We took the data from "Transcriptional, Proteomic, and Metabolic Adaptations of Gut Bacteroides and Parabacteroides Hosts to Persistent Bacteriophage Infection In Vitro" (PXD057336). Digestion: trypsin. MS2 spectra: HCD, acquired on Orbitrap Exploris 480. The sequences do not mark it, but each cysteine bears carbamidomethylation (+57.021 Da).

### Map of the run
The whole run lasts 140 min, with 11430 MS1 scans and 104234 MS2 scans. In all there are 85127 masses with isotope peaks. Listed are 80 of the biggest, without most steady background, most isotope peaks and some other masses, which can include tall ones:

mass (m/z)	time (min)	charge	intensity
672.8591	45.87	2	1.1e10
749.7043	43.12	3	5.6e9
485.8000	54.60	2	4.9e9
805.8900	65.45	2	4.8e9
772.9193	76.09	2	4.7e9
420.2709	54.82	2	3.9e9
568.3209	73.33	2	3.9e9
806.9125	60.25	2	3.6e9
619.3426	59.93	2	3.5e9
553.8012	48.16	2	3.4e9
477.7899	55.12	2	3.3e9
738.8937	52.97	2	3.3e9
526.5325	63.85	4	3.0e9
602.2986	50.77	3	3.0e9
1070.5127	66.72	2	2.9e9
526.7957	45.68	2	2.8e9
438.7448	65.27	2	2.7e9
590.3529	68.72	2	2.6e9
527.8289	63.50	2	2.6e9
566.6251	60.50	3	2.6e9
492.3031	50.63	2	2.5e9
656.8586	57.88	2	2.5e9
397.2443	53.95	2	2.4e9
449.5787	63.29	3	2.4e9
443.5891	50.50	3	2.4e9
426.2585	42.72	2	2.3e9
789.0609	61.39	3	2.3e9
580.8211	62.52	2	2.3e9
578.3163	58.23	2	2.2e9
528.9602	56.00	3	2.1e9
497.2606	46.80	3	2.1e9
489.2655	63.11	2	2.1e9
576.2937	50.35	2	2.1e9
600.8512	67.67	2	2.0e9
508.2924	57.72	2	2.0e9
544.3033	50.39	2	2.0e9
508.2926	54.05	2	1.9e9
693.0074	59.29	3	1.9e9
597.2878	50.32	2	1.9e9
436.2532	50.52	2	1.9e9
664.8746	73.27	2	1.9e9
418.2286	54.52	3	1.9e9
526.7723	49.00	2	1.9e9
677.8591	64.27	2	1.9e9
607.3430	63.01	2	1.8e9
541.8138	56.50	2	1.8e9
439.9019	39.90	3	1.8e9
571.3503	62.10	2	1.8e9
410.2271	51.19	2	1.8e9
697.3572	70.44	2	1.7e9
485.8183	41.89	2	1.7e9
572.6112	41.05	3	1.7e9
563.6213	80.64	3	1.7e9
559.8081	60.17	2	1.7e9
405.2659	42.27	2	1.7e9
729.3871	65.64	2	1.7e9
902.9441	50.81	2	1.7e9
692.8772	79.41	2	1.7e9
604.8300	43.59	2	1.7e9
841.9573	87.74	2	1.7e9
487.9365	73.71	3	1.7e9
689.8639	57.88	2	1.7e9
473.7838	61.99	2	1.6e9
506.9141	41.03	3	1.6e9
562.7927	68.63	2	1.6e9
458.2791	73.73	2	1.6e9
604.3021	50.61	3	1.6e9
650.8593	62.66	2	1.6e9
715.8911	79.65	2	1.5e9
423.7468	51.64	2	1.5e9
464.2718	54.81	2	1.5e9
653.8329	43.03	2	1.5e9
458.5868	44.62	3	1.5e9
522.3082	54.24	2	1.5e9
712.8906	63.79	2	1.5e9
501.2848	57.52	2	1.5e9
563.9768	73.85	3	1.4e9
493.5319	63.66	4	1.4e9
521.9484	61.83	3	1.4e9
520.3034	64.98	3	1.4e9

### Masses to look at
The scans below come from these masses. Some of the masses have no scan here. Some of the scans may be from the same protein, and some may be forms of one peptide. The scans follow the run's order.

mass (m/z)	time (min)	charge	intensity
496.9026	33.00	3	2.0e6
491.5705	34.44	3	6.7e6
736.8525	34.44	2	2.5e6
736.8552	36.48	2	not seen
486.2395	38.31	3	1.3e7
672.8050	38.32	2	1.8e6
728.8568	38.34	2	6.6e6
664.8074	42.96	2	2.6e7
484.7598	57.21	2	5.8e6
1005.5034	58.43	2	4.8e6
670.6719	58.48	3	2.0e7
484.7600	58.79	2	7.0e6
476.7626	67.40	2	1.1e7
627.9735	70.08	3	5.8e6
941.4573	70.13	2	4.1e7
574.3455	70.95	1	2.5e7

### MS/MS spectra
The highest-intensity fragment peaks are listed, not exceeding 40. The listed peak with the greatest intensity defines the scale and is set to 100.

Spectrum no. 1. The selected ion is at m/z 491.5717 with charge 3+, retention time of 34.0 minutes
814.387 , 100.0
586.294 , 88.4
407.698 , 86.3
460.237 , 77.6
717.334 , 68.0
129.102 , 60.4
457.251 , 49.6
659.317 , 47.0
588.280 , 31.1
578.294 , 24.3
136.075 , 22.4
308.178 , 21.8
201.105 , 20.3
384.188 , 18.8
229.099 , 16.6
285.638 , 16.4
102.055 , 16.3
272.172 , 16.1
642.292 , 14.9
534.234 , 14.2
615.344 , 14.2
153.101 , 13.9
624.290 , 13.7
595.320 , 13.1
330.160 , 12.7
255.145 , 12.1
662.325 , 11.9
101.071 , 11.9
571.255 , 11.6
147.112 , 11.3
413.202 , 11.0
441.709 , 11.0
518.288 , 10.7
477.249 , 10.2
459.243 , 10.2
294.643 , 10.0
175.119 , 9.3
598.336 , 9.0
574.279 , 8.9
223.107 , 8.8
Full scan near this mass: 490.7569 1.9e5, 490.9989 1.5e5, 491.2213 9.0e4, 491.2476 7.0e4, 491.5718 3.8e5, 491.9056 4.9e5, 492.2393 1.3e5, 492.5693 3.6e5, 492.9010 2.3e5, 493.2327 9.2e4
Putative peptide: KM[Oxidation]PSQAPMEGQPR, 0.99
Source protein: DUF4468 domain-containing protein (EAJ06_05180, A0A4Q5HJ39, Bacteroides intestinalis)
Matched peaks:
814.387 , 100.0 <y7>
586.294 , 88.4 <y5>
407.698 , 86.3 <y7++>
460.237 , 77.6 <unknown>
717.334 , 68.0 <y6>
129.102 , 60.4 <unknown>
457.251 , 49.6 <y4>
659.317 , 47.0 <b6>
588.280 , 31.1 <b5>
578.294 , 24.3 <unknown>
136.075 , 22.4 <unknown>
308.178 , 21.8 <unknown>
201.105 , 20.3 <internal PM-CO>
384.188 , 18.8 <internal PSQA>
229.099 , 16.6 <internal PM>
285.638 , 16.4 <b5-H2O++>
102.055 , 16.3 <imm(E)>
272.172 , 16.1 <y2>
642.292 , 14.9 <b6-NH3>
534.234 , 14.2 <unknown>
615.344 , 14.2 <unknown>
153.101 , 13.9 <unknown>
624.290 , 13.7 <unknown>
595.320 , 13.1 <b6-CH4SO>
330.160 , 12.7 <b6++>
255.145 , 12.1 <y2-NH3>
662.325 , 11.9 <unknown>
101.071 , 11.9 <imm(Q)>
571.255 , 11.6 <b5-NH3>
147.112 , 11.3 <unknown>
413.202 , 11.0 <unknown>
441.709 , 11.0 <unknown>
518.288 , 10.7 <unknown>
477.249 , 10.2 <unknown>
459.243 , 10.2 <unknown>
294.643 , 10.0 <b5++>
175.119 , 9.3 <y1>
598.336 , 9.0 <unknown>
574.279 , 8.9 <unknown>
223.107 , 8.8 <unknown>

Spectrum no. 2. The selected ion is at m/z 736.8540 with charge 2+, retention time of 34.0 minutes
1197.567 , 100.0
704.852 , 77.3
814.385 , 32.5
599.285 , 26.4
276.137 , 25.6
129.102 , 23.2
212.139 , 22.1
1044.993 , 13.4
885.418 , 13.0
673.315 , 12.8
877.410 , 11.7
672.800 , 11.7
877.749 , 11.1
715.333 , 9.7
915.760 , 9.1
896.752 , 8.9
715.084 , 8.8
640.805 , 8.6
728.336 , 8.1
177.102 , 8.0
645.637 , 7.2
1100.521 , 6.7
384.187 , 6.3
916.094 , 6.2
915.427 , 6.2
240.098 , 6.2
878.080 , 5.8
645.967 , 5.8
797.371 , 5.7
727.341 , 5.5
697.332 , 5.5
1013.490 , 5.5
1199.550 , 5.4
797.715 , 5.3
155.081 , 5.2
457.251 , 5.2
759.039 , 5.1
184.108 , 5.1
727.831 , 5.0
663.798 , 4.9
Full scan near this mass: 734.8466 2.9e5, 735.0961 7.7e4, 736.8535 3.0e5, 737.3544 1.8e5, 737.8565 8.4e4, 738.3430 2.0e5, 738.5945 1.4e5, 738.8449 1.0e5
Putative peptide: KM[Oxidation]PSQAPMEGQPR, 0.99
Source protein: DUF4468 domain-containing protein (EAJ06_05180, A0A4Q5HJ39, Bacteroides intestinalis)
Matched peaks:
1197.567 , 100.0 <y11>
704.852 , 77.3 <prec-CH4SO++>
814.385 , 32.5 <y7>
599.285 , 26.4 <y11++>
276.137 , 25.6 <b2>
129.102 , 23.2 <unknown>
212.139 , 22.1 <b2-CH4SO>
1044.993 , 13.4 <unknown>
885.418 , 13.0 <y8>
673.315 , 12.8 <unknown>
877.410 , 11.7 <unknown>
672.800 , 11.7 <y12++>
877.749 , 11.1 <unknown>
715.333 , 9.7 <unknown>
915.760 , 9.1 <unknown>
896.752 , 8.9 <unknown>
715.084 , 8.8 <unknown>
640.805 , 8.6 <y12-CH4SO++>
728.336 , 8.1 <prec-NH3++>
177.102 , 8.0 <unknown>
645.637 , 7.2 <unknown>
1100.521 , 6.7 <y10>
384.187 , 6.3 <internal PSQA>
916.094 , 6.2 <unknown>
915.427 , 6.2 <unknown>
240.098 , 6.2 <unknown>
878.080 , 5.8 <unknown>
645.967 , 5.8 <unknown>
797.371 , 5.7 <unknown>
727.341 , 5.5 <unknown>
697.332 , 5.5 <unknown>
1013.490 , 5.5 <y9>
1199.550 , 5.4 <unknown>
797.715 , 5.3 <unknown>
155.081 , 5.2 <unknown>
457.251 , 5.2 <y4>
759.039 , 5.1 <unknown>
184.108 , 5.1 <unknown>
727.831 , 5.0 <unknown>
663.798 , 4.9 <y12-H2O++>

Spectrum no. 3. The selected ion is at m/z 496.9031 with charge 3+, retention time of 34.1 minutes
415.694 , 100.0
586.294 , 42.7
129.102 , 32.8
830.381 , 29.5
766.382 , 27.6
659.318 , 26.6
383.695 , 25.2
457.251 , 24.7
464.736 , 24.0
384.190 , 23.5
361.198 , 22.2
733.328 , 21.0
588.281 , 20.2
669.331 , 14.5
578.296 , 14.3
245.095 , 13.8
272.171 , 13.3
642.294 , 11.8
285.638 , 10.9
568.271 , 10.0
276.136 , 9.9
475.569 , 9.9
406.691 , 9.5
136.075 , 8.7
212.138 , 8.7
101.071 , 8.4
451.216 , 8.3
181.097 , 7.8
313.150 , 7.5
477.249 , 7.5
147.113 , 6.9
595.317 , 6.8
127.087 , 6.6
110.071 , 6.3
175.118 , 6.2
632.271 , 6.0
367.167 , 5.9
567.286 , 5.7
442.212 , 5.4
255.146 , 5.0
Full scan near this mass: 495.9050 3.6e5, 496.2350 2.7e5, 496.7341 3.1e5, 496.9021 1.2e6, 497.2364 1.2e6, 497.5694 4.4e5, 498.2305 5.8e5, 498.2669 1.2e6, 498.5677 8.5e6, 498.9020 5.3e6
Compared with scan 2, the neutral mass is about 15.99 Da heavier. The peaks in common include that scan's b2 and y4. Shifted by that mass: scan 2's y7 to 830.381.
Putative peptide: KM[Oxidation]PSQAPM[Oxidation]EGQPR, 0.99
Source protein: DUF4468 domain-containing protein (EAJ06_05180, A0A4Q5HJ39, Bacteroides intestinalis)
Matched peaks:
415.694 , 100.0 <y7++>
586.294 , 42.7 <y5>
129.102 , 32.8 <unknown>
830.381 , 29.5 <y7>
766.382 , 27.6 <y7-CH4SO>
659.318 , 26.6 <b6>
383.695 , 25.2 <y7-CH4SO++>
457.251 , 24.7 <y4>
464.736 , 24.0 <unknown>
384.190 , 23.5 <internal PSQA>
361.198 , 22.2 <unknown>
733.328 , 21.0 <y6>
588.281 , 20.2 <b5>
669.331 , 14.5 <y6-CH4SO>
578.296 , 14.3 <unknown>
245.095 , 13.8 <internal M[Oxidation]P>
272.171 , 13.3 <y2>
642.294 , 11.8 <b6-NH3>
285.638 , 10.9 <b5-H2O++>
568.271 , 10.0 <unknown>
276.136 , 9.9 <b2>
475.569 , 9.9 <prec-CH4SO+++>
406.691 , 9.5 <y7-H2O++>
136.075 , 8.7 <unknown>
212.138 , 8.7 <b2-CH4SO>
101.071 , 8.4 <imm(Q)>
451.216 , 8.3 <y8++>
181.097 , 7.8 <unknown>
313.150 , 7.5 <internal PSQ>
477.249 , 7.5 <unknown>
147.113 , 6.9 <unknown>
595.317 , 6.8 <b6-CH4SO>
127.087 , 6.6 <unknown>
110.071 , 6.3 <unknown>
175.118 , 6.2 <y1>
632.271 , 6.0 <unknown>
367.167 , 5.9 <y6++>
567.286 , 5.7 <unknown>
442.212 , 5.4 <b4-H2O>
255.146 , 5.0 <y2-NH3>

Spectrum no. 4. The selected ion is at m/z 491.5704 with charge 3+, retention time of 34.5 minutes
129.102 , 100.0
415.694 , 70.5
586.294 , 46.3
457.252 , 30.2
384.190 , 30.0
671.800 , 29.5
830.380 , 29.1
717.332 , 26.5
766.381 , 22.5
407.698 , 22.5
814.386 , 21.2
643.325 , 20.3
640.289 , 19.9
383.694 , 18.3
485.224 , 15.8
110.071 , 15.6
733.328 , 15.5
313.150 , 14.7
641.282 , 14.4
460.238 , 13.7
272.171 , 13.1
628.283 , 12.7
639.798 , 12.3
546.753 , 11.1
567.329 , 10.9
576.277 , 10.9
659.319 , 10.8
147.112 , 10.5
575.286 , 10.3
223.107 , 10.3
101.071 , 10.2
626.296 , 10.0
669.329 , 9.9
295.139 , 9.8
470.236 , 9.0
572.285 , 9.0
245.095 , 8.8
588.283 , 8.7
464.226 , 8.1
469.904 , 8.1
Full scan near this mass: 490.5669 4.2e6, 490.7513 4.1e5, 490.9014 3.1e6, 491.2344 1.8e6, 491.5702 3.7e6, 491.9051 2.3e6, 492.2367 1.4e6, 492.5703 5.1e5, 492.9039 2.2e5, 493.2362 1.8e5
The same precursor as scan 1 and at about the same time. A modification may sit on another residue here, which would move the fragments between the two sites. Recurring here: scan 1's y2, y4 and y5.
Putative peptide: KMPSQAPM[Oxidation]EGQPR, 0.98
Source protein: DUF4468 domain-containing protein (EAJ06_05180, A0A4Q5HJ39, Bacteroides intestinalis)
Matched peaks:
129.102 , 100.0 <unknown>
415.694 , 70.5 <y7++>
586.294 , 46.3 <y5>
457.252 , 30.2 <y4>
384.190 , 30.0 <internal PSQA>
671.800 , 29.5 <unknown>
830.380 , 29.1 <y7>
717.332 , 26.5 <unknown>
766.381 , 22.5 <y7-CH4SO>
407.698 , 22.5 <unknown>
814.386 , 21.2 <unknown>
643.325 , 20.3 <b6>
640.289 , 19.9 <unknown>
383.694 , 18.3 <y7-CH4SO++>
485.224 , 15.8 <unknown>
110.071 , 15.6 <unknown>
733.328 , 15.5 <y6>
313.150 , 14.7 <internal PSQ>
641.282 , 14.4 <b12-NH3++>
460.238 , 13.7 <unknown>
272.171 , 13.1 <y2>
628.283 , 12.7 <unknown>
639.798 , 12.3 <unknown>
546.753 , 11.1 <unknown>
567.329 , 10.9 <unknown>
576.277 , 10.9 <unknown>
659.319 , 10.8 <unknown>
147.112 , 10.5 <unknown>
575.286 , 10.3 <unknown>
223.107 , 10.3 <unknown>
101.071 , 10.2 <imm(Q)>
626.296 , 10.0 <b6-NH3>
669.329 , 9.9 <y6-CH4SO>
295.139 , 9.8 <internal PSQ-H2O>
470.236 , 9.0 <prec-CH4SO+++>
572.285 , 9.0 <b5>
245.095 , 8.8 <unknown>
588.283 , 8.7 <unknown>
464.226 , 8.1 <unknown>
469.904 , 8.1 <unknown>

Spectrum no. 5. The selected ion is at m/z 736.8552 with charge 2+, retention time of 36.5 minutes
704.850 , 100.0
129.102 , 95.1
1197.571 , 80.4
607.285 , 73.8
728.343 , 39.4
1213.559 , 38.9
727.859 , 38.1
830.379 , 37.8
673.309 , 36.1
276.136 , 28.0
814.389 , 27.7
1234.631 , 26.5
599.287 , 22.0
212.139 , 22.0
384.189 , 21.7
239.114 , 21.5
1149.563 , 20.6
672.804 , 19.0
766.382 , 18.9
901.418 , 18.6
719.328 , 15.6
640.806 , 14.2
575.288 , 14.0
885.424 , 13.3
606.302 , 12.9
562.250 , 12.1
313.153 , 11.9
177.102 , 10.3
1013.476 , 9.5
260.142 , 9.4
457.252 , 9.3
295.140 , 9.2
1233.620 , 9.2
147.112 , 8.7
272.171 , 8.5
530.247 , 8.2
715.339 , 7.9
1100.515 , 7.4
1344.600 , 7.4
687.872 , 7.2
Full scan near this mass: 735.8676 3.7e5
Same precursor as scan 2, but 2 min later. Shared peaks include that scan's y4, y7, y8, y9, y10, y11, y11++ and y12++.
Putative peptide: KM[Oxidation]PSQAPMEGQPR, 0.90 / KMPSQAPM[Oxidation]EGQPR, 0.05
Source protein: DUF4468 domain-containing protein (EAJ06_05180, A0A4Q5HJ39, Bacteroides intestinalis)
Matched peaks under the best match:
704.850 , 100.0 <prec-CH4SO++>
129.102 , 95.1 <unknown>
1197.571 , 80.4 <y11>
607.285 , 73.8 <unknown>
728.343 , 39.4 <prec-NH3++>
1213.559 , 38.9 <unknown>
727.859 , 38.1 <unknown>
830.379 , 37.8 <unknown>
673.309 , 36.1 <unknown>
276.136 , 28.0 <b2>
814.389 , 27.7 <y7>
1234.631 , 26.5 <unknown>
599.287 , 22.0 <y11++>
212.139 , 22.0 <b2-CH4SO>
384.189 , 21.7 <internal PSQA>
239.114 , 21.5 <unknown>
1149.563 , 20.6 <unknown>
672.804 , 19.0 <y12++>
766.382 , 18.9 <unknown>
901.418 , 18.6 <unknown>
719.328 , 15.6 <unknown>
640.806 , 14.2 <y12-CH4SO++>
575.288 , 14.0 <unknown>
885.424 , 13.3 <y8>
606.302 , 12.9 <unknown>
562.250 , 12.1 <unknown>
313.153 , 11.9 <internal PSQ>
177.102 , 10.3 <unknown>
1013.476 , 9.5 <y9>
260.142 , 9.4 <unknown>
457.252 , 9.3 <y4>
295.140 , 9.2 <internal PSQ-H2O>
1233.620 , 9.2 <unknown>
147.112 , 8.7 <unknown>
272.171 , 8.5 <y2>
530.247 , 8.2 <unknown>
715.339 , 7.9 <unknown>
1100.515 , 7.4 <y10>
1344.600 , 7.4 <y12>
687.872 , 7.2 <unknown>

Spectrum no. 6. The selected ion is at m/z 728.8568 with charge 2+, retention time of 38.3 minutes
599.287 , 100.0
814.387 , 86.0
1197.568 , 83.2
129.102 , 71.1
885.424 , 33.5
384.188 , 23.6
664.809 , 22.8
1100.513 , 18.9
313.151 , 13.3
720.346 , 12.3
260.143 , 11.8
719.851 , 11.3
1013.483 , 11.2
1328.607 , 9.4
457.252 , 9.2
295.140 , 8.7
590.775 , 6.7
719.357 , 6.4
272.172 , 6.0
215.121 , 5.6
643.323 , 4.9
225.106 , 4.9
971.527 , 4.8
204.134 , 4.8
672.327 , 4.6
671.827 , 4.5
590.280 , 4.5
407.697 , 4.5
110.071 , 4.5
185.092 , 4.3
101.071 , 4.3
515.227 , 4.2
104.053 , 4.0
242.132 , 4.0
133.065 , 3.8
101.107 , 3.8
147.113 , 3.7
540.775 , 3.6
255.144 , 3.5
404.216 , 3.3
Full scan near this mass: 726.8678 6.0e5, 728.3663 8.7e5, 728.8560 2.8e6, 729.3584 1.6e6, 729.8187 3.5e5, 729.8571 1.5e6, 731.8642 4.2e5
Against scan 4, this peptide measures about 15.99 Da lighter. Recurring here: scan 4's b6, y2 and y4. Moved by the same mass, divided by the ion's charge: that scan's y7 to 814.387, y7++ to 407.697.
Putative peptide: KMPSQAPMEGQPR, 0.99
Source protein: DUF4468 domain-containing protein (EAJ06_05180, A0A4Q5HJ39, Bacteroides intestinalis)
Matched peaks:
599.287 , 100.0 <y11++>
814.387 , 86.0 <y7>
1197.568 , 83.2 <y11>
129.102 , 71.1 <unknown>
885.424 , 33.5 <y8>
384.188 , 23.6 <internal PSQA>
664.809 , 22.8 <y12++>
1100.513 , 18.9 <y10>
313.151 , 13.3 <internal PSQ>
720.346 , 12.3 <prec-NH3++>
260.143 , 11.8 <b2>
719.851 , 11.3 <prec-H2O++>
1013.483 , 11.2 <y9>
1328.607 , 9.4 <y12>
457.252 , 9.2 <y4>
295.140 , 8.7 <internal PSQ-H2O>
590.775 , 6.7 <y11-NH3++>
719.357 , 6.4 <unknown>
272.172 , 6.0 <y2>
215.121 , 5.6 <unknown>
643.323 , 4.9 <b6>
225.106 , 4.9 <unknown>
971.527 , 4.8 <unknown>
204.134 , 4.8 <unknown>
672.327 , 4.6 <unknown>
671.827 , 4.5 <unknown>
590.280 , 4.5 <y11-H2O++>
407.697 , 4.5 <y7++>
110.071 , 4.5 <unknown>
185.092 , 4.3 <internal PS>
101.071 , 4.3 <imm(Q)>
515.227 , 4.2 <unknown>
104.053 , 4.0 <imm(M)>
242.132 , 4.0 <b2-H2O>
133.065 , 3.8 <unknown>
101.107 , 3.8 <a1>
147.113 , 3.7 <unknown>
540.775 , 3.6 <unknown>
255.144 , 3.5 <y2-NH3>
404.216 , 3.3 <unknown>

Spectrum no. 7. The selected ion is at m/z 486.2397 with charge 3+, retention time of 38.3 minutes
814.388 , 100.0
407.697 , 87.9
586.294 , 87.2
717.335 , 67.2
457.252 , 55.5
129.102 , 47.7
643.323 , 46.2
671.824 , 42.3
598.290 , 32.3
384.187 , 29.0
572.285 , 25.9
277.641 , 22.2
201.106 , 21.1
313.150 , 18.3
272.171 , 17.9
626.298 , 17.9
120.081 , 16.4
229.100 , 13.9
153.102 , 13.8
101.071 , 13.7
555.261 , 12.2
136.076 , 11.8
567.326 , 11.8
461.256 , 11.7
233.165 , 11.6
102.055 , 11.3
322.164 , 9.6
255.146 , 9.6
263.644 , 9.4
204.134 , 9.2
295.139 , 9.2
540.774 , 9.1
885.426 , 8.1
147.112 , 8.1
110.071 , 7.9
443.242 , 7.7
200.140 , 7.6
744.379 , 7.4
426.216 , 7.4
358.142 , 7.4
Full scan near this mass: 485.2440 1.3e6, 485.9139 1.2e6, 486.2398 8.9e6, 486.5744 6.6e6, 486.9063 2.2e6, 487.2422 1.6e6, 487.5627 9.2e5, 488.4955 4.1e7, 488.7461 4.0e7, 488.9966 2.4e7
Same neutral mass as scan 6, at another charge and at about the same time. Recurring here: that scan's b6, y2, y4, y7, y7++ and y8.
Putative peptide: KMPSQAPMEGQPR, 0.99
Source protein: DUF4468 domain-containing protein (EAJ06_05180, A0A4Q5HJ39, Bacteroides intestinalis)
Matched peaks:
814.388 , 100.0 <y7>
407.697 , 87.9 <y7++>
586.294 , 87.2 <y5>
717.335 , 67.2 <y6>
457.252 , 55.5 <y4>
129.102 , 47.7 <unknown>
643.323 , 46.2 <b6>
671.824 , 42.3 <unknown>
598.290 , 32.3 <unknown>
384.187 , 29.0 <internal PSQA>
572.285 , 25.9 <b5>
277.641 , 22.2 <b5-H2O++>
201.106 , 21.1 <internal MP-CO>
313.150 , 18.3 <internal PSQ>
272.171 , 17.9 <y2>
626.298 , 17.9 <b6-NH3>
120.081 , 16.4 <unknown>
229.100 , 13.9 <internal MP>
153.102 , 13.8 <unknown>
101.071 , 13.7 <imm(Q)>
555.261 , 12.2 <b5-NH3>
136.076 , 11.8 <unknown>
567.326 , 11.8 <unknown>
461.256 , 11.7 <unknown>
233.165 , 11.6 <unknown>
102.055 , 11.3 <imm(E)>
322.164 , 9.6 <b6++>
255.146 , 9.6 <y2-NH3>
263.644 , 9.4 <unknown>
204.134 , 9.2 <unknown>
295.139 , 9.2 <internal PSQ-H2O>
540.774 , 9.1 <unknown>
885.426 , 8.1 <y8>
147.112 , 8.1 <unknown>
110.071 , 7.9 <unknown>
443.242 , 7.7 <unknown>
200.140 , 7.6 <unknown>
744.379 , 7.4 <unknown>
426.216 , 7.4 <b4-H2O>
358.142 , 7.4 <internal PME>

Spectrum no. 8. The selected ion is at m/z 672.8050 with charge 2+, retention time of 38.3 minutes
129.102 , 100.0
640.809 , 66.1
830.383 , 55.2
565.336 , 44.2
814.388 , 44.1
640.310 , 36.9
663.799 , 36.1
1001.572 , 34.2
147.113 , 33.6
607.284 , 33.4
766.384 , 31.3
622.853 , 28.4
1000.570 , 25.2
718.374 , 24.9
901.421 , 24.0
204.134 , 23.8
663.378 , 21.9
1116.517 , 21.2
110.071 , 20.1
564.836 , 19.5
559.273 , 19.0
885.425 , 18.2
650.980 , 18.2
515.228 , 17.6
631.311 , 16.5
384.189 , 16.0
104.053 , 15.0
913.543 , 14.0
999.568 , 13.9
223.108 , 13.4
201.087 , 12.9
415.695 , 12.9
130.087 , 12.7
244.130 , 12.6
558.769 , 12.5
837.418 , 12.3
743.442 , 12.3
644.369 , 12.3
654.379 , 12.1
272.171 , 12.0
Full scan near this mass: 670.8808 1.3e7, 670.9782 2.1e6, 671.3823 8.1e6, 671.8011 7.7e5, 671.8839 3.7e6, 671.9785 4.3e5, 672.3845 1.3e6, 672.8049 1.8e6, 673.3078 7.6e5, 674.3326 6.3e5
Relative to scan 4, this peptide measures about 128.09 Da lighter. The peaks in common include that scan's y2, y7 and y7++. Moved by the same mass: that scan's b6 to 515.228 (b5 here).
Putative peptide: MPSQAPM[Oxidation]EGQPR, 0.90
Source protein: DUF4468 domain-containing protein (EAJ06_05180, A0A4Q5HJ39, Bacteroides intestinalis)
Matched peaks:
129.102 , 100.0 <unknown>
640.809 , 66.1 <prec-CH4SO++>
830.383 , 55.2 <y7>
565.336 , 44.2 <unknown>
814.388 , 44.1 <unknown>
640.310 , 36.9 <unknown>
663.799 , 36.1 <prec-H2O++>
1001.572 , 34.2 <unknown>
147.113 , 33.6 <unknown>
607.284 , 33.4 <y11++>
766.384 , 31.3 <y7-CH4SO>
622.853 , 28.4 <unknown>
1000.570 , 25.2 <unknown>
718.374 , 24.9 <unknown>
901.421 , 24.0 <y8>
204.134 , 23.8 <unknown>
663.378 , 21.9 <unknown>
1116.517 , 21.2 <y10>
110.071 , 20.1 <unknown>
564.836 , 19.5 <unknown>
559.273 , 19.0 <unknown>
885.425 , 18.2 <unknown>
650.980 , 18.2 <unknown>
515.228 , 17.6 <b5>
631.311 , 16.5 <unknown>
384.189 , 16.0 <internal PSQA>
104.053 , 15.0 <imm(M)>
913.543 , 14.0 <unknown>
999.568 , 13.9 <unknown>
223.108 , 13.4 <unknown>
201.087 , 12.9 <unknown>
415.695 , 12.9 <y7++>
130.087 , 12.7 <unknown>
244.130 , 12.6 <unknown>
558.769 , 12.5 <unknown>
837.418 , 12.3 <y8-CH4SO>
743.442 , 12.3 <unknown>
644.369 , 12.3 <unknown>
654.379 , 12.1 <unknown>
272.171 , 12.0 <y2>

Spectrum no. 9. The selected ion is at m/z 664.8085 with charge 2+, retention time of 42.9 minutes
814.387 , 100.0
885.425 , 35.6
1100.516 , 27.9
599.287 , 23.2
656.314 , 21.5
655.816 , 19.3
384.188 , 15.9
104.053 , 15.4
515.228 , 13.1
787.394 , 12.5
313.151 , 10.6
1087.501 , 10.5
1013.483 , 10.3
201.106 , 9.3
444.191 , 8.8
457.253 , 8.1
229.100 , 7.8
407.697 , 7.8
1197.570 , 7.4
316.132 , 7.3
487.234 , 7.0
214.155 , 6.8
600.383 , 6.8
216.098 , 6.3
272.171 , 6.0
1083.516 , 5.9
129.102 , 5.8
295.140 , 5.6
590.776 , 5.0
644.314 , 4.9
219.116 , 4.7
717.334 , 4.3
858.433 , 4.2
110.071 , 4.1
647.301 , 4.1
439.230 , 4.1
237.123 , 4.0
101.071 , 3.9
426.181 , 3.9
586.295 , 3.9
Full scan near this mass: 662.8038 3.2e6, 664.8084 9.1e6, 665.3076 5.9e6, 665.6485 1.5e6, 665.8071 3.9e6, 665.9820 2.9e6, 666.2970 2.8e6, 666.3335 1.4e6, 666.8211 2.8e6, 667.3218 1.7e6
Compared with scan 8, this peptide measures about 15.99 Da lighter. Recurring here: that scan's b5 and y2. Moved by the same mass, divided by the ion's charge: that scan's y7 to 814.387, y7++ to 407.697, y8 to 885.425, y10 to 1100.516, y11++ to 599.287.
Putative peptide: MPSQAPMEGQPR, 0.99
Source protein: DUF4468 domain-containing protein (EAJ06_05180, A0A4Q5HJ39, Bacteroides intestinalis)
Matched peaks:
814.387 , 100.0 <y7>
885.425 , 35.6 <y8>
1100.516 , 27.9 <y10>
599.287 , 23.2 <y11++>
656.314 , 21.5 <unknown>
655.816 , 19.3 <unknown>
384.188 , 15.9 <internal PSQA>
104.053 , 15.4 <imm(M)>
515.228 , 13.1 <b5>
787.394 , 12.5 <unknown>
313.151 , 10.6 <internal PSQ>
1087.501 , 10.5 <unknown>
1013.483 , 10.3 <y9>
201.106 , 9.3 <a2>
444.191 , 8.8 <b4>
457.253 , 8.1 <y4>
229.100 , 7.8 <b2>
407.697 , 7.8 <y7++>
1197.570 , 7.4 <y11>
316.132 , 7.3 <b3>
487.234 , 7.0 <a5>
214.155 , 6.8 <unknown>
600.383 , 6.8 <unknown>
216.098 , 6.3 <internal SQ>
272.171 , 6.0 <y2>
1083.516 , 5.9 <unknown>
129.102 , 5.8 <unknown>
295.140 , 5.6 <internal PSQ-H2O>
590.776 , 5.0 <y11-NH3++>
644.314 , 4.9 <unknown>
219.116 , 4.7 <unknown>
717.334 , 4.3 <y6>
858.433 , 4.2 <unknown>
110.071 , 4.1 <unknown>
647.301 , 4.1 <unknown>
439.230 , 4.1 <unknown>
237.123 , 4.0 <unknown>
101.071 , 3.9 <imm(Q)>
426.181 , 3.9 <b4-H2O>
586.295 , 3.9 <y5>

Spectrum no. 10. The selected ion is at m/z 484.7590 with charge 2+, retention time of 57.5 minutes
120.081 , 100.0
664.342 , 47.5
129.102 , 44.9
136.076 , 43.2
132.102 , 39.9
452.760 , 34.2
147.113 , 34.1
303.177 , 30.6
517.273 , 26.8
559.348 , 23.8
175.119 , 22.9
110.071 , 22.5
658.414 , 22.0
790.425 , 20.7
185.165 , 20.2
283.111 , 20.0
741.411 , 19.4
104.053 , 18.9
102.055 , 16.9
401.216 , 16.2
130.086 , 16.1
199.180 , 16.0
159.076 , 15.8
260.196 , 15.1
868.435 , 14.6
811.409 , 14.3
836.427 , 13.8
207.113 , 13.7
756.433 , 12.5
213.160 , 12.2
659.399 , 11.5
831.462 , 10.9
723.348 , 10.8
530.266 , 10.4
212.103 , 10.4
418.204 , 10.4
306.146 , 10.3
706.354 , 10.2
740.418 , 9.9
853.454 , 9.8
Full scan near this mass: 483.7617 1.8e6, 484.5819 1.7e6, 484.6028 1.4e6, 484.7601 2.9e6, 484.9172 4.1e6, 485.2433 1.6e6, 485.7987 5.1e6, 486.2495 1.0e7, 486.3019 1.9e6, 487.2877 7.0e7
Putative peptide: M[Oxidation]YVGEILK, 0.99
Source protein: DUF4468 domain-containing protein (EAJ06_05180, A0A4Q5HJ39, Bacteroides intestinalis)
Matched peaks:
120.081 , 100.0 <unknown>
664.342 , 47.5 <unknown>
129.102 , 44.9 <y1-H2O>
136.076 , 43.2 <imm(Y)>
132.102 , 39.9 <unknown>
452.760 , 34.2 <prec-CH4SO++>
147.113 , 34.1 <y1>
303.177 , 30.6 <unknown>
517.273 , 26.8 <unknown>
559.348 , 23.8 <y5>
175.119 , 22.9 <unknown>
110.071 , 22.5 <unknown>
658.414 , 22.0 <y6>
790.425 , 20.7 <unknown>
185.165 , 20.2 <unknown>
283.111 , 20.0 <a2>
741.411 , 19.4 <unknown>
104.053 , 18.9 <imm(M)>
102.055 , 16.9 <imm(E)>
401.216 , 16.2 <unknown>
130.086 , 16.1 <y1-NH3>
199.180 , 16.0 <unknown>
159.076 , 15.8 <unknown>
260.196 , 15.1 <y2>
868.435 , 14.6 <unknown>
811.409 , 14.3 <unknown>
836.427 , 13.8 <unknown>
207.113 , 13.7 <unknown>
756.433 , 12.5 <unknown>
213.160 , 12.2 <unknown>
659.399 , 11.5 <unknown>
831.462 , 10.9 <unknown>
723.348 , 10.8 <unknown>
530.266 , 10.4 <unknown>
212.103 , 10.4 <unknown>
418.204 , 10.4 <unknown>
306.146 , 10.3 <unknown>
706.354 , 10.2 <unknown>
740.418 , 9.9 <unknown>
853.454 , 9.8 <unknown>
Apparently also in the isolation window: TGFFVDQR, 2+, precursor 485.24. Ions: b2 159.076, y1 175.119, y2 303.177, b3 306.146, y3 418.204, y4 517.273, y5 664.342, y6 811.409, y7 868.435

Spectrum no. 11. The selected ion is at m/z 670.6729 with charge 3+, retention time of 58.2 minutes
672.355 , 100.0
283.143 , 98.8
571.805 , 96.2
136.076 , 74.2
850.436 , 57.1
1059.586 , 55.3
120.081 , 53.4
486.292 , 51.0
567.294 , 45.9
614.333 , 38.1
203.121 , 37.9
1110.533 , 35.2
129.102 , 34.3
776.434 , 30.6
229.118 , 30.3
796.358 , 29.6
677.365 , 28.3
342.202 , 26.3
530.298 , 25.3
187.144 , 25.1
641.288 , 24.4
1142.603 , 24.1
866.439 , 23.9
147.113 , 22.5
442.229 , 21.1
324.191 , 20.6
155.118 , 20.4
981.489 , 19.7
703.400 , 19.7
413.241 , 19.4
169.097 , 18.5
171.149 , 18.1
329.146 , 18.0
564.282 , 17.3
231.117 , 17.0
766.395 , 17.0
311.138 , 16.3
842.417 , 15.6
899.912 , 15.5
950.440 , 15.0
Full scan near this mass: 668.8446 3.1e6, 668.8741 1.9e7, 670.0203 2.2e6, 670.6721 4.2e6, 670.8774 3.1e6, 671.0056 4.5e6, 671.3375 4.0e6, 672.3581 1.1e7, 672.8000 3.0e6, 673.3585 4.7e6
Putative peptide: FYPANQTEPSVVLECKK, 0.90
Source protein: DUF4468 domain-containing protein (EAJ06_05180, A0A4Q5HJ39, Bacteroides intestinalis)
Matched peaks:
672.355 , 100.0 <unknown>
283.143 , 98.8 <a2>
571.805 , 96.2 <unknown>
136.076 , 74.2 <imm(Y)>
850.436 , 57.1 <y15++>
1059.586 , 55.3 <y9>
120.081 , 53.4 <imm(F)>
486.292 , 51.0 <unknown>
567.294 , 45.9 <y15+++>
614.333 , 38.1 <unknown>
203.121 , 37.9 <unknown>
1110.533 , 35.2 <unknown>
129.102 , 34.3 <y1-H2O>
776.434 , 30.6 <y6>
229.118 , 30.3 <unknown>
796.358 , 29.6 <unknown>
677.365 , 28.3 <y5>
342.202 , 26.3 <internal VLE>
530.298 , 25.3 <y9++>
187.144 , 25.1 <unknown>
641.288 , 24.4 <internal PANQTE>
1142.603 , 24.1 <unknown>
866.439 , 23.9 <unknown>
147.113 , 22.5 <y1>
442.229 , 21.1 <unknown>
324.191 , 20.6 <internal VLE-H2O>
155.118 , 20.4 <unknown>
981.489 , 19.7 <unknown>
703.400 , 19.7 <unknown>
413.241 , 19.4 <unknown>
169.097 , 18.5 <unknown>
171.149 , 18.1 <unknown>
329.146 , 18.0 <unknown>
564.282 , 17.3 <y4>
231.117 , 17.0 <unknown>
766.395 , 17.0 <y13++>
311.138 , 16.3 <b2>
842.417 , 15.6 <unknown>
899.912 , 15.5 <unknown>
950.440 , 15.0 <unknown>

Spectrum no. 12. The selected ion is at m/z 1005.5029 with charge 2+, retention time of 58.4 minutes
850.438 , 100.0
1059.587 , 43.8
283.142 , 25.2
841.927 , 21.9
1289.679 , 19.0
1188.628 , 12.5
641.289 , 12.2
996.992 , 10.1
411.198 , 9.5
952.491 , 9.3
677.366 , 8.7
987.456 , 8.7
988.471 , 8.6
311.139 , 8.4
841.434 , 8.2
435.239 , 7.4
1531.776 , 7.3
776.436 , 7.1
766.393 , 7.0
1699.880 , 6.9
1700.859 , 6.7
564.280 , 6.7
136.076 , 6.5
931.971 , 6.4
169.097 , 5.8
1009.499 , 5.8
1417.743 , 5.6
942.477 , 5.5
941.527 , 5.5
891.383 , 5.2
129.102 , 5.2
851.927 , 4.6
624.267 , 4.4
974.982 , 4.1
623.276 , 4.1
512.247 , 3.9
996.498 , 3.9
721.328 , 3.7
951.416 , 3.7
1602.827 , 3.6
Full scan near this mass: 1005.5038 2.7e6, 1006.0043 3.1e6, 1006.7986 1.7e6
The same neutral mass as scan 11, in a different charge state and at about the same time. Recurring here: that scan's b2, y4, y5, y6, y9, y13++ and y15++.
Putative peptide: FYPANQTEPSVVLECKK, 0.99
Source protein: DUF4468 domain-containing protein (EAJ06_05180, A0A4Q5HJ39, Bacteroides intestinalis)
Matched peaks:
850.438 , 100.0 <y15++>
1059.587 , 43.8 <y9>
283.142 , 25.2 <a2>
841.927 , 21.9 <y15-NH3++>
1289.679 , 19.0 <y11>
1188.628 , 12.5 <y10>
641.289 , 12.2 <internal PANQTE>
996.992 , 10.1 <prec-NH3++>
411.198 , 9.5 <internal PANQ>
952.491 , 9.3 <unknown>
677.366 , 8.7 <y5>
987.456 , 8.7 <unknown>
988.471 , 8.6 <unknown>
311.139 , 8.4 <b2>
841.434 , 8.2 <y15-H2O++>
435.239 , 7.4 <y3>
1531.776 , 7.3 <y13>
776.436 , 7.1 <y6>
766.393 , 7.0 <y13++>
1699.880 , 6.9 <y15>
1700.859 , 6.7 <unknown>
564.280 , 6.7 <y4>
136.076 , 6.5 <imm(Y)>
931.971 , 6.4 <y16++>
169.097 , 5.8 <internal PA>
1009.499 , 5.8 <unknown>
1417.743 , 5.6 <y12>
942.477 , 5.5 <unknown>
941.527 , 5.5 <unknown>
891.383 , 5.2 <unknown>
129.102 , 5.2 <y1-H2O>
851.927 , 4.6 <unknown>
624.267 , 4.4 <unknown>
974.982 , 4.1 <unknown>
623.276 , 4.1 <unknown>
512.247 , 3.9 <internal PANQT>
996.498 , 3.9 <prec-H2O++>
721.328 , 3.7 <b6>
951.416 , 3.7 <b8>
1602.827 , 3.6 <y14>

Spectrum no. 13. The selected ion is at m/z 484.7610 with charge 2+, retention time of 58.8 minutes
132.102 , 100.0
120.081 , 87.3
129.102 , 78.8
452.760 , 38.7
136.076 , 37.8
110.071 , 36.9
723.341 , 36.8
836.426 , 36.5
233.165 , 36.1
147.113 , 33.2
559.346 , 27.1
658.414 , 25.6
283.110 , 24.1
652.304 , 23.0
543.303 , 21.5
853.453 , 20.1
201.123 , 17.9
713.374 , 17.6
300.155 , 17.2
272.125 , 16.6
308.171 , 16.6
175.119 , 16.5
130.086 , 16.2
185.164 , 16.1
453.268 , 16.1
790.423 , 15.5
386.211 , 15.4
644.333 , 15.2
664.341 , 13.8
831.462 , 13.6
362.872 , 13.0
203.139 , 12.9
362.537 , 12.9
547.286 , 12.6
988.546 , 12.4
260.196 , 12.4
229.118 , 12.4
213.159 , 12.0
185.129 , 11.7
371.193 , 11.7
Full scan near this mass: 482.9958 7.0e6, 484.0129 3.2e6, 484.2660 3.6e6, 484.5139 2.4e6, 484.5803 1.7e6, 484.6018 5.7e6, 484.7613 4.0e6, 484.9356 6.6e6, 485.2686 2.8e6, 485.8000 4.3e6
The same precursor as scan 10. Recurring here: that scan's y1, y2, y5 and y6.
Putative peptide: M[Oxidation]YVGEILK, 0.99
Source protein: DUF4468 domain-containing protein (EAJ06_05180, A0A4Q5HJ39, Bacteroides intestinalis)
Matched peaks:
132.102 , 100.0 <unknown>
120.081 , 87.3 <unknown>
129.102 , 78.8 <y1-H2O>
452.760 , 38.7 <prec-CH4SO++>
136.076 , 37.8 <imm(Y)>
110.071 , 36.9 <unknown>
723.341 , 36.8 <unknown>
836.426 , 36.5 <unknown>
233.165 , 36.1 <unknown>
147.113 , 33.2 <y1>
559.346 , 27.1 <y5>
658.414 , 25.6 <y6>
283.110 , 24.1 <a2>
652.304 , 23.0 <unknown>
543.303 , 21.5 <unknown>
853.453 , 20.1 <unknown>
201.123 , 17.9 <unknown>
713.374 , 17.6 <unknown>
300.155 , 17.2 <unknown>
272.125 , 16.6 <unknown>
308.171 , 16.6 <unknown>
175.119 , 16.5 <unknown>
130.086 , 16.2 <y1-NH3>
185.164 , 16.1 <unknown>
453.268 , 16.1 <unknown>
790.423 , 15.5 <unknown>
386.211 , 15.4 <unknown>
644.333 , 15.2 <unknown>
664.341 , 13.8 <unknown>
831.462 , 13.6 <unknown>
362.872 , 13.0 <unknown>
203.139 , 12.9 <unknown>
362.537 , 12.9 <unknown>
547.286 , 12.6 <unknown>
988.546 , 12.4 <unknown>
260.196 , 12.4 <y2>
229.118 , 12.4 <unknown>
213.159 , 12.0 <unknown>
185.129 , 11.7 <unknown>
371.193 , 11.7 <unknown>

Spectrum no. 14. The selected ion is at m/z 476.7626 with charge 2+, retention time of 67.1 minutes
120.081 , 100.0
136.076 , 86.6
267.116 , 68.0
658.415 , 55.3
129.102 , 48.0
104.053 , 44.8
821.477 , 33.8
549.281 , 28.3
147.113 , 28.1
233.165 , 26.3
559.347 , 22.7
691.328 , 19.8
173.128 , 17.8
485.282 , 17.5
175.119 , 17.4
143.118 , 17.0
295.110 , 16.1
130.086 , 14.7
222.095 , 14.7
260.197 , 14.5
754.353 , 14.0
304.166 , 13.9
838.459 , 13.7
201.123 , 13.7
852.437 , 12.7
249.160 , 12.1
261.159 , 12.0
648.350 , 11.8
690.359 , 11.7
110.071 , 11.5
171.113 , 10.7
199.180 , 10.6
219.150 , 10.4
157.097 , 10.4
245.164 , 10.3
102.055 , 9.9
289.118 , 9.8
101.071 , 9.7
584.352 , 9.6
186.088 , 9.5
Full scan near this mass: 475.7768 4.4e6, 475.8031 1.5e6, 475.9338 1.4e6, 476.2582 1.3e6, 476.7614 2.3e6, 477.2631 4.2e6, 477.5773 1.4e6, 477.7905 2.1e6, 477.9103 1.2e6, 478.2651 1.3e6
Relative to scan 10, the neutral mass is about 15.99 Da lighter. Shared peaks include that scan's y1, y2, y5 and y6.
Putative peptide: MYVGEILK, 0.99
Source protein: DUF4468 domain-containing protein (EAJ06_05180, A0A4Q5HJ39, Bacteroides intestinalis)
Matched peaks:
120.081 , 100.0 <unknown>
136.076 , 86.6 <imm(Y)>
267.116 , 68.0 <a2>
658.415 , 55.3 <y6>
129.102 , 48.0 <y1-H2O>
104.053 , 44.8 <imm(M)>
821.477 , 33.8 <y7>
549.281 , 28.3 <unknown>
147.113 , 28.1 <y1>
233.165 , 26.3 <unknown>
559.347 , 22.7 <y5>
691.328 , 19.8 <unknown>
173.128 , 17.8 <unknown>
485.282 , 17.5 <unknown>
175.119 , 17.4 <unknown>
143.118 , 17.0 <unknown>
295.110 , 16.1 <b2>
130.086 , 14.7 <y1-NH3>
222.095 , 14.7 <unknown>
260.197 , 14.5 <y2>
754.353 , 14.0 <unknown>
304.166 , 13.9 <unknown>
838.459 , 13.7 <unknown>
201.123 , 13.7 <unknown>
852.437 , 12.7 <unknown>
249.160 , 12.1 <unknown>
261.159 , 12.0 <unknown>
648.350 , 11.8 <unknown>
690.359 , 11.7 <unknown>
110.071 , 11.5 <unknown>
171.113 , 10.7 <unknown>
199.180 , 10.6 <unknown>
219.150 , 10.4 <unknown>
157.097 , 10.4 <internal VG>
245.164 , 10.3 <unknown>
102.055 , 9.9 <imm(E)>
289.118 , 9.8 <unknown>
101.071 , 9.7 <unknown>
584.352 , 9.6 <unknown>
186.088 , 9.5 <unknown>

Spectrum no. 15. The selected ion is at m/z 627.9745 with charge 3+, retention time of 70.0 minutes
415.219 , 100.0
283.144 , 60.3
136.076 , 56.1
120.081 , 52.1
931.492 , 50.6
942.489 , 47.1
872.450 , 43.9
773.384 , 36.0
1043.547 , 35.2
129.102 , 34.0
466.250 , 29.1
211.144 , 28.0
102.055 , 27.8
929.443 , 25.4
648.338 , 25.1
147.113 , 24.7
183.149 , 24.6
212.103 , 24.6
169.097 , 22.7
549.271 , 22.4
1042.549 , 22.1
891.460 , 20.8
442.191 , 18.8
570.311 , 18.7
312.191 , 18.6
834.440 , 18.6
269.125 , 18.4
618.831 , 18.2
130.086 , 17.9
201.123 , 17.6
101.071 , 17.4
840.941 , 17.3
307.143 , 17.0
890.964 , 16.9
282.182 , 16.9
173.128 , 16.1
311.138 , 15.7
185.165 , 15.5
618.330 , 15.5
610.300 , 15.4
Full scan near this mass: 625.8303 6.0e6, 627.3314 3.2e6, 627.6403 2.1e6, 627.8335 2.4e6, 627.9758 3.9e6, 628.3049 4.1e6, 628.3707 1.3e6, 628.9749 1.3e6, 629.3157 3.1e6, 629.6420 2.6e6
Against scan 12, the neutral mass is about 128.09 Da lighter. Shared peaks include that scan's b2. Moved by the same mass: scan 12's y3 to 307.143 (y2 here), y5 to 549.271 (y4 here), y6 to 648.338 (y5 here), y9 to 931.492 (y8 here).
Putative peptide: FYPANQTEPSVVLECK, 0.90
Source protein: DUF4468 domain-containing protein (EAJ06_05180, A0A4Q5HJ39, Bacteroides intestinalis)
Matched peaks:
415.219 , 100.0 <unknown>
283.144 , 60.3 <a2>
136.076 , 56.1 <imm(Y)>
120.081 , 52.1 <imm(F)>
931.492 , 50.6 <y8>
942.489 , 47.1 <unknown>
872.450 , 43.9 <unknown>
773.384 , 36.0 <unknown>
1043.547 , 35.2 <unknown>
129.102 , 34.0 <y1-H2O>
466.250 , 29.1 <y8++>
211.144 , 28.0 <unknown>
102.055 , 27.8 <imm(E)>
929.443 , 25.4 <unknown>
648.338 , 25.1 <y5>
147.113 , 24.7 <y1>
183.149 , 24.6 <unknown>
212.103 , 24.6 <unknown>
169.097 , 22.7 <unknown>
549.271 , 22.4 <y4>
1042.549 , 22.1 <unknown>
891.460 , 20.8 <unknown>
442.191 , 18.8 <unknown>
570.311 , 18.7 <unknown>
312.191 , 18.6 <unknown>
834.440 , 18.6 <y7>
269.125 , 18.4 <unknown>
618.831 , 18.2 <unknown>
130.086 , 17.9 <y1-NH3>
201.123 , 17.6 <unknown>
101.071 , 17.4 <imm(Q)>
840.941 , 17.3 <unknown>
307.143 , 17.0 <y2>
890.964 , 16.9 <unknown>
282.182 , 16.9 <unknown>
173.128 , 16.1 <unknown>
311.138 , 15.7 <b2>
185.165 , 15.5 <unknown>
618.330 , 15.5 <unknown>
610.300 , 15.4 <unknown>
Apparently also in the isolation window: NPGIVSAFSYAK, 2+, precursor 627.33. Ions: b2 212.103, b3 269.125, y7 773.384, y8 872.450, y10 1042.549

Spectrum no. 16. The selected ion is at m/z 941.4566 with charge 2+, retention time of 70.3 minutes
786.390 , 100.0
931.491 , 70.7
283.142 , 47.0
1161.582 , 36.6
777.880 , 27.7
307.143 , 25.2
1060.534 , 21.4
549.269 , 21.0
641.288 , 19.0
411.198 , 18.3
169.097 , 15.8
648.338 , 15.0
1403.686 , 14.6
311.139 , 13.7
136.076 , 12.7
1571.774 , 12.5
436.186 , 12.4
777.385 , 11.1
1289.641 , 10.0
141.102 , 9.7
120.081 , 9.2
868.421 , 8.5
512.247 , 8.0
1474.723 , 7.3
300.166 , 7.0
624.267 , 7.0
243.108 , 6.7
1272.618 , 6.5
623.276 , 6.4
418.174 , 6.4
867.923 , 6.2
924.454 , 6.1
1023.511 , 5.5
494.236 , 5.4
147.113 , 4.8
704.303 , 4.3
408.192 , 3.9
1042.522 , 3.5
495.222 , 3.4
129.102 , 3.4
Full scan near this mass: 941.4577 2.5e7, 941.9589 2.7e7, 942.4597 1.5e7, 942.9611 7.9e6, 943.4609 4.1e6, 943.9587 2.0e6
The same neutral mass as scan 15, in a different charge state and at about the same time. Shared peaks include scan 15's b2, y1, y2, y4, y5 and y8.
Putative peptide: FYPANQTEPSVVLECK, 0.99
Source protein: DUF4468 domain-containing protein (EAJ06_05180, A0A4Q5HJ39, Bacteroides intestinalis)
Matched peaks:
786.390 , 100.0 <y14++>
931.491 , 70.7 <y8>
283.142 , 47.0 <a2>
1161.582 , 36.6 <y10>
777.880 , 27.7 <y14-NH3++>
307.143 , 25.2 <y2>
1060.534 , 21.4 <y9>
549.269 , 21.0 <y4>
641.288 , 19.0 <internal PANQTE>
411.198 , 18.3 <internal PANQ>
169.097 , 15.8 <internal PA>
648.338 , 15.0 <y5>
1403.686 , 14.6 <y12>
311.139 , 13.7 <b2>
136.076 , 12.7 <imm(Y)>
1571.774 , 12.5 <y14>
436.186 , 12.4 <y3>
777.385 , 11.1 <y14-H2O++>
1289.641 , 10.0 <y11>
141.102 , 9.7 <internal PA-CO>
120.081 , 9.2 <imm(F)>
868.421 , 8.5 <y15++ isotope>
512.247 , 8.0 <internal PANQT>
1474.723 , 7.3 <y13>
300.166 , 7.0 <unknown>
624.267 , 7.0 <unknown>
243.108 , 6.7 <internal NQ>
1272.618 , 6.5 <y11-NH3>
623.276 , 6.4 <unknown>
418.174 , 6.4 <y3-H2O>
867.923 , 6.2 <y15++>
924.454 , 6.1 <unknown>
1023.511 , 5.5 <unknown>
494.236 , 5.4 <unknown>
147.113 , 4.8 <y1>
704.303 , 4.3 <b6-NH3>
408.192 , 3.9 <b3>
1042.522 , 3.5 <y9-H2O>
495.222 , 3.4 <unknown>
129.102 , 3.4 <y1-H2O>

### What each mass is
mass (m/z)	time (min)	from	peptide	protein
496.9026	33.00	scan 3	KM[Oxidation]PSQAPM[Oxidation]EGQPR	DUF4468 domain-containing protein (A0A4Q5HJ39)
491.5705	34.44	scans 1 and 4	KM[Oxidation]PSQAPMEGQPR	DUF4468 domain-containing protein (A0A4Q5HJ39)
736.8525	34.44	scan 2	KM[Oxidation]PSQAPMEGQPR	DUF4468 domain-containing protein (A0A4Q5HJ39)
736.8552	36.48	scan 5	KM[Oxidation]PSQAPMEGQPR (site uncertain)	DUF4468 domain-containing protein (A0A4Q5HJ39)
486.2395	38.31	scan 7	KMPSQAPMEGQPR	DUF4468 domain-containing protein (A0A4Q5HJ39)
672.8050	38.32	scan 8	MPSQAPM[Oxidation]EGQPR	DUF4468 domain-containing protein (A0A4Q5HJ39)
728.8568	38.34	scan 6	KMPSQAPMEGQPR	DUF4468 domain-containing protein (A0A4Q5HJ39)
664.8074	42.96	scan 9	MPSQAPMEGQPR	DUF4468 domain-containing protein (A0A4Q5HJ39)
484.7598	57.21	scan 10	M[Oxidation]YVGEILK	DUF4468 domain-containing protein (A0A4Q5HJ39)
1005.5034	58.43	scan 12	FYPANQTEPSVVLECKK	DUF4468 domain-containing protein (A0A4Q5HJ39)
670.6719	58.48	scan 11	FYPANQTEPSVVLECKK	DUF4468 domain-containing protein (A0A4Q5HJ39)
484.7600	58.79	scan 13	M[Oxidation]YVGEILK	DUF4468 domain-containing protein (A0A4Q5HJ39)
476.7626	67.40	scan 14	MYVGEILK	DUF4468 domain-containing protein (A0A4Q5HJ39)
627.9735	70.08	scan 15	FYPANQTEPSVVLECK	DUF4468 domain-containing protein (A0A4Q5HJ39)
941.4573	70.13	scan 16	FYPANQTEPSVVLECK	DUF4468 domain-containing protein (A0A4Q5HJ39)
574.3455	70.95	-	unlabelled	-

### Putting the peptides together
- Scans 1, 2, 3, 4, 5, 6, 7, 8, 9, 10, 11, 12, 13, 14, 15 and 16: 5 peptides of DUF4468 domain-containing protein (EAJ06_05180, A0A4Q5HJ39, Bacteroides intestinalis). These scans cover residues 336-372 of its 376 residues.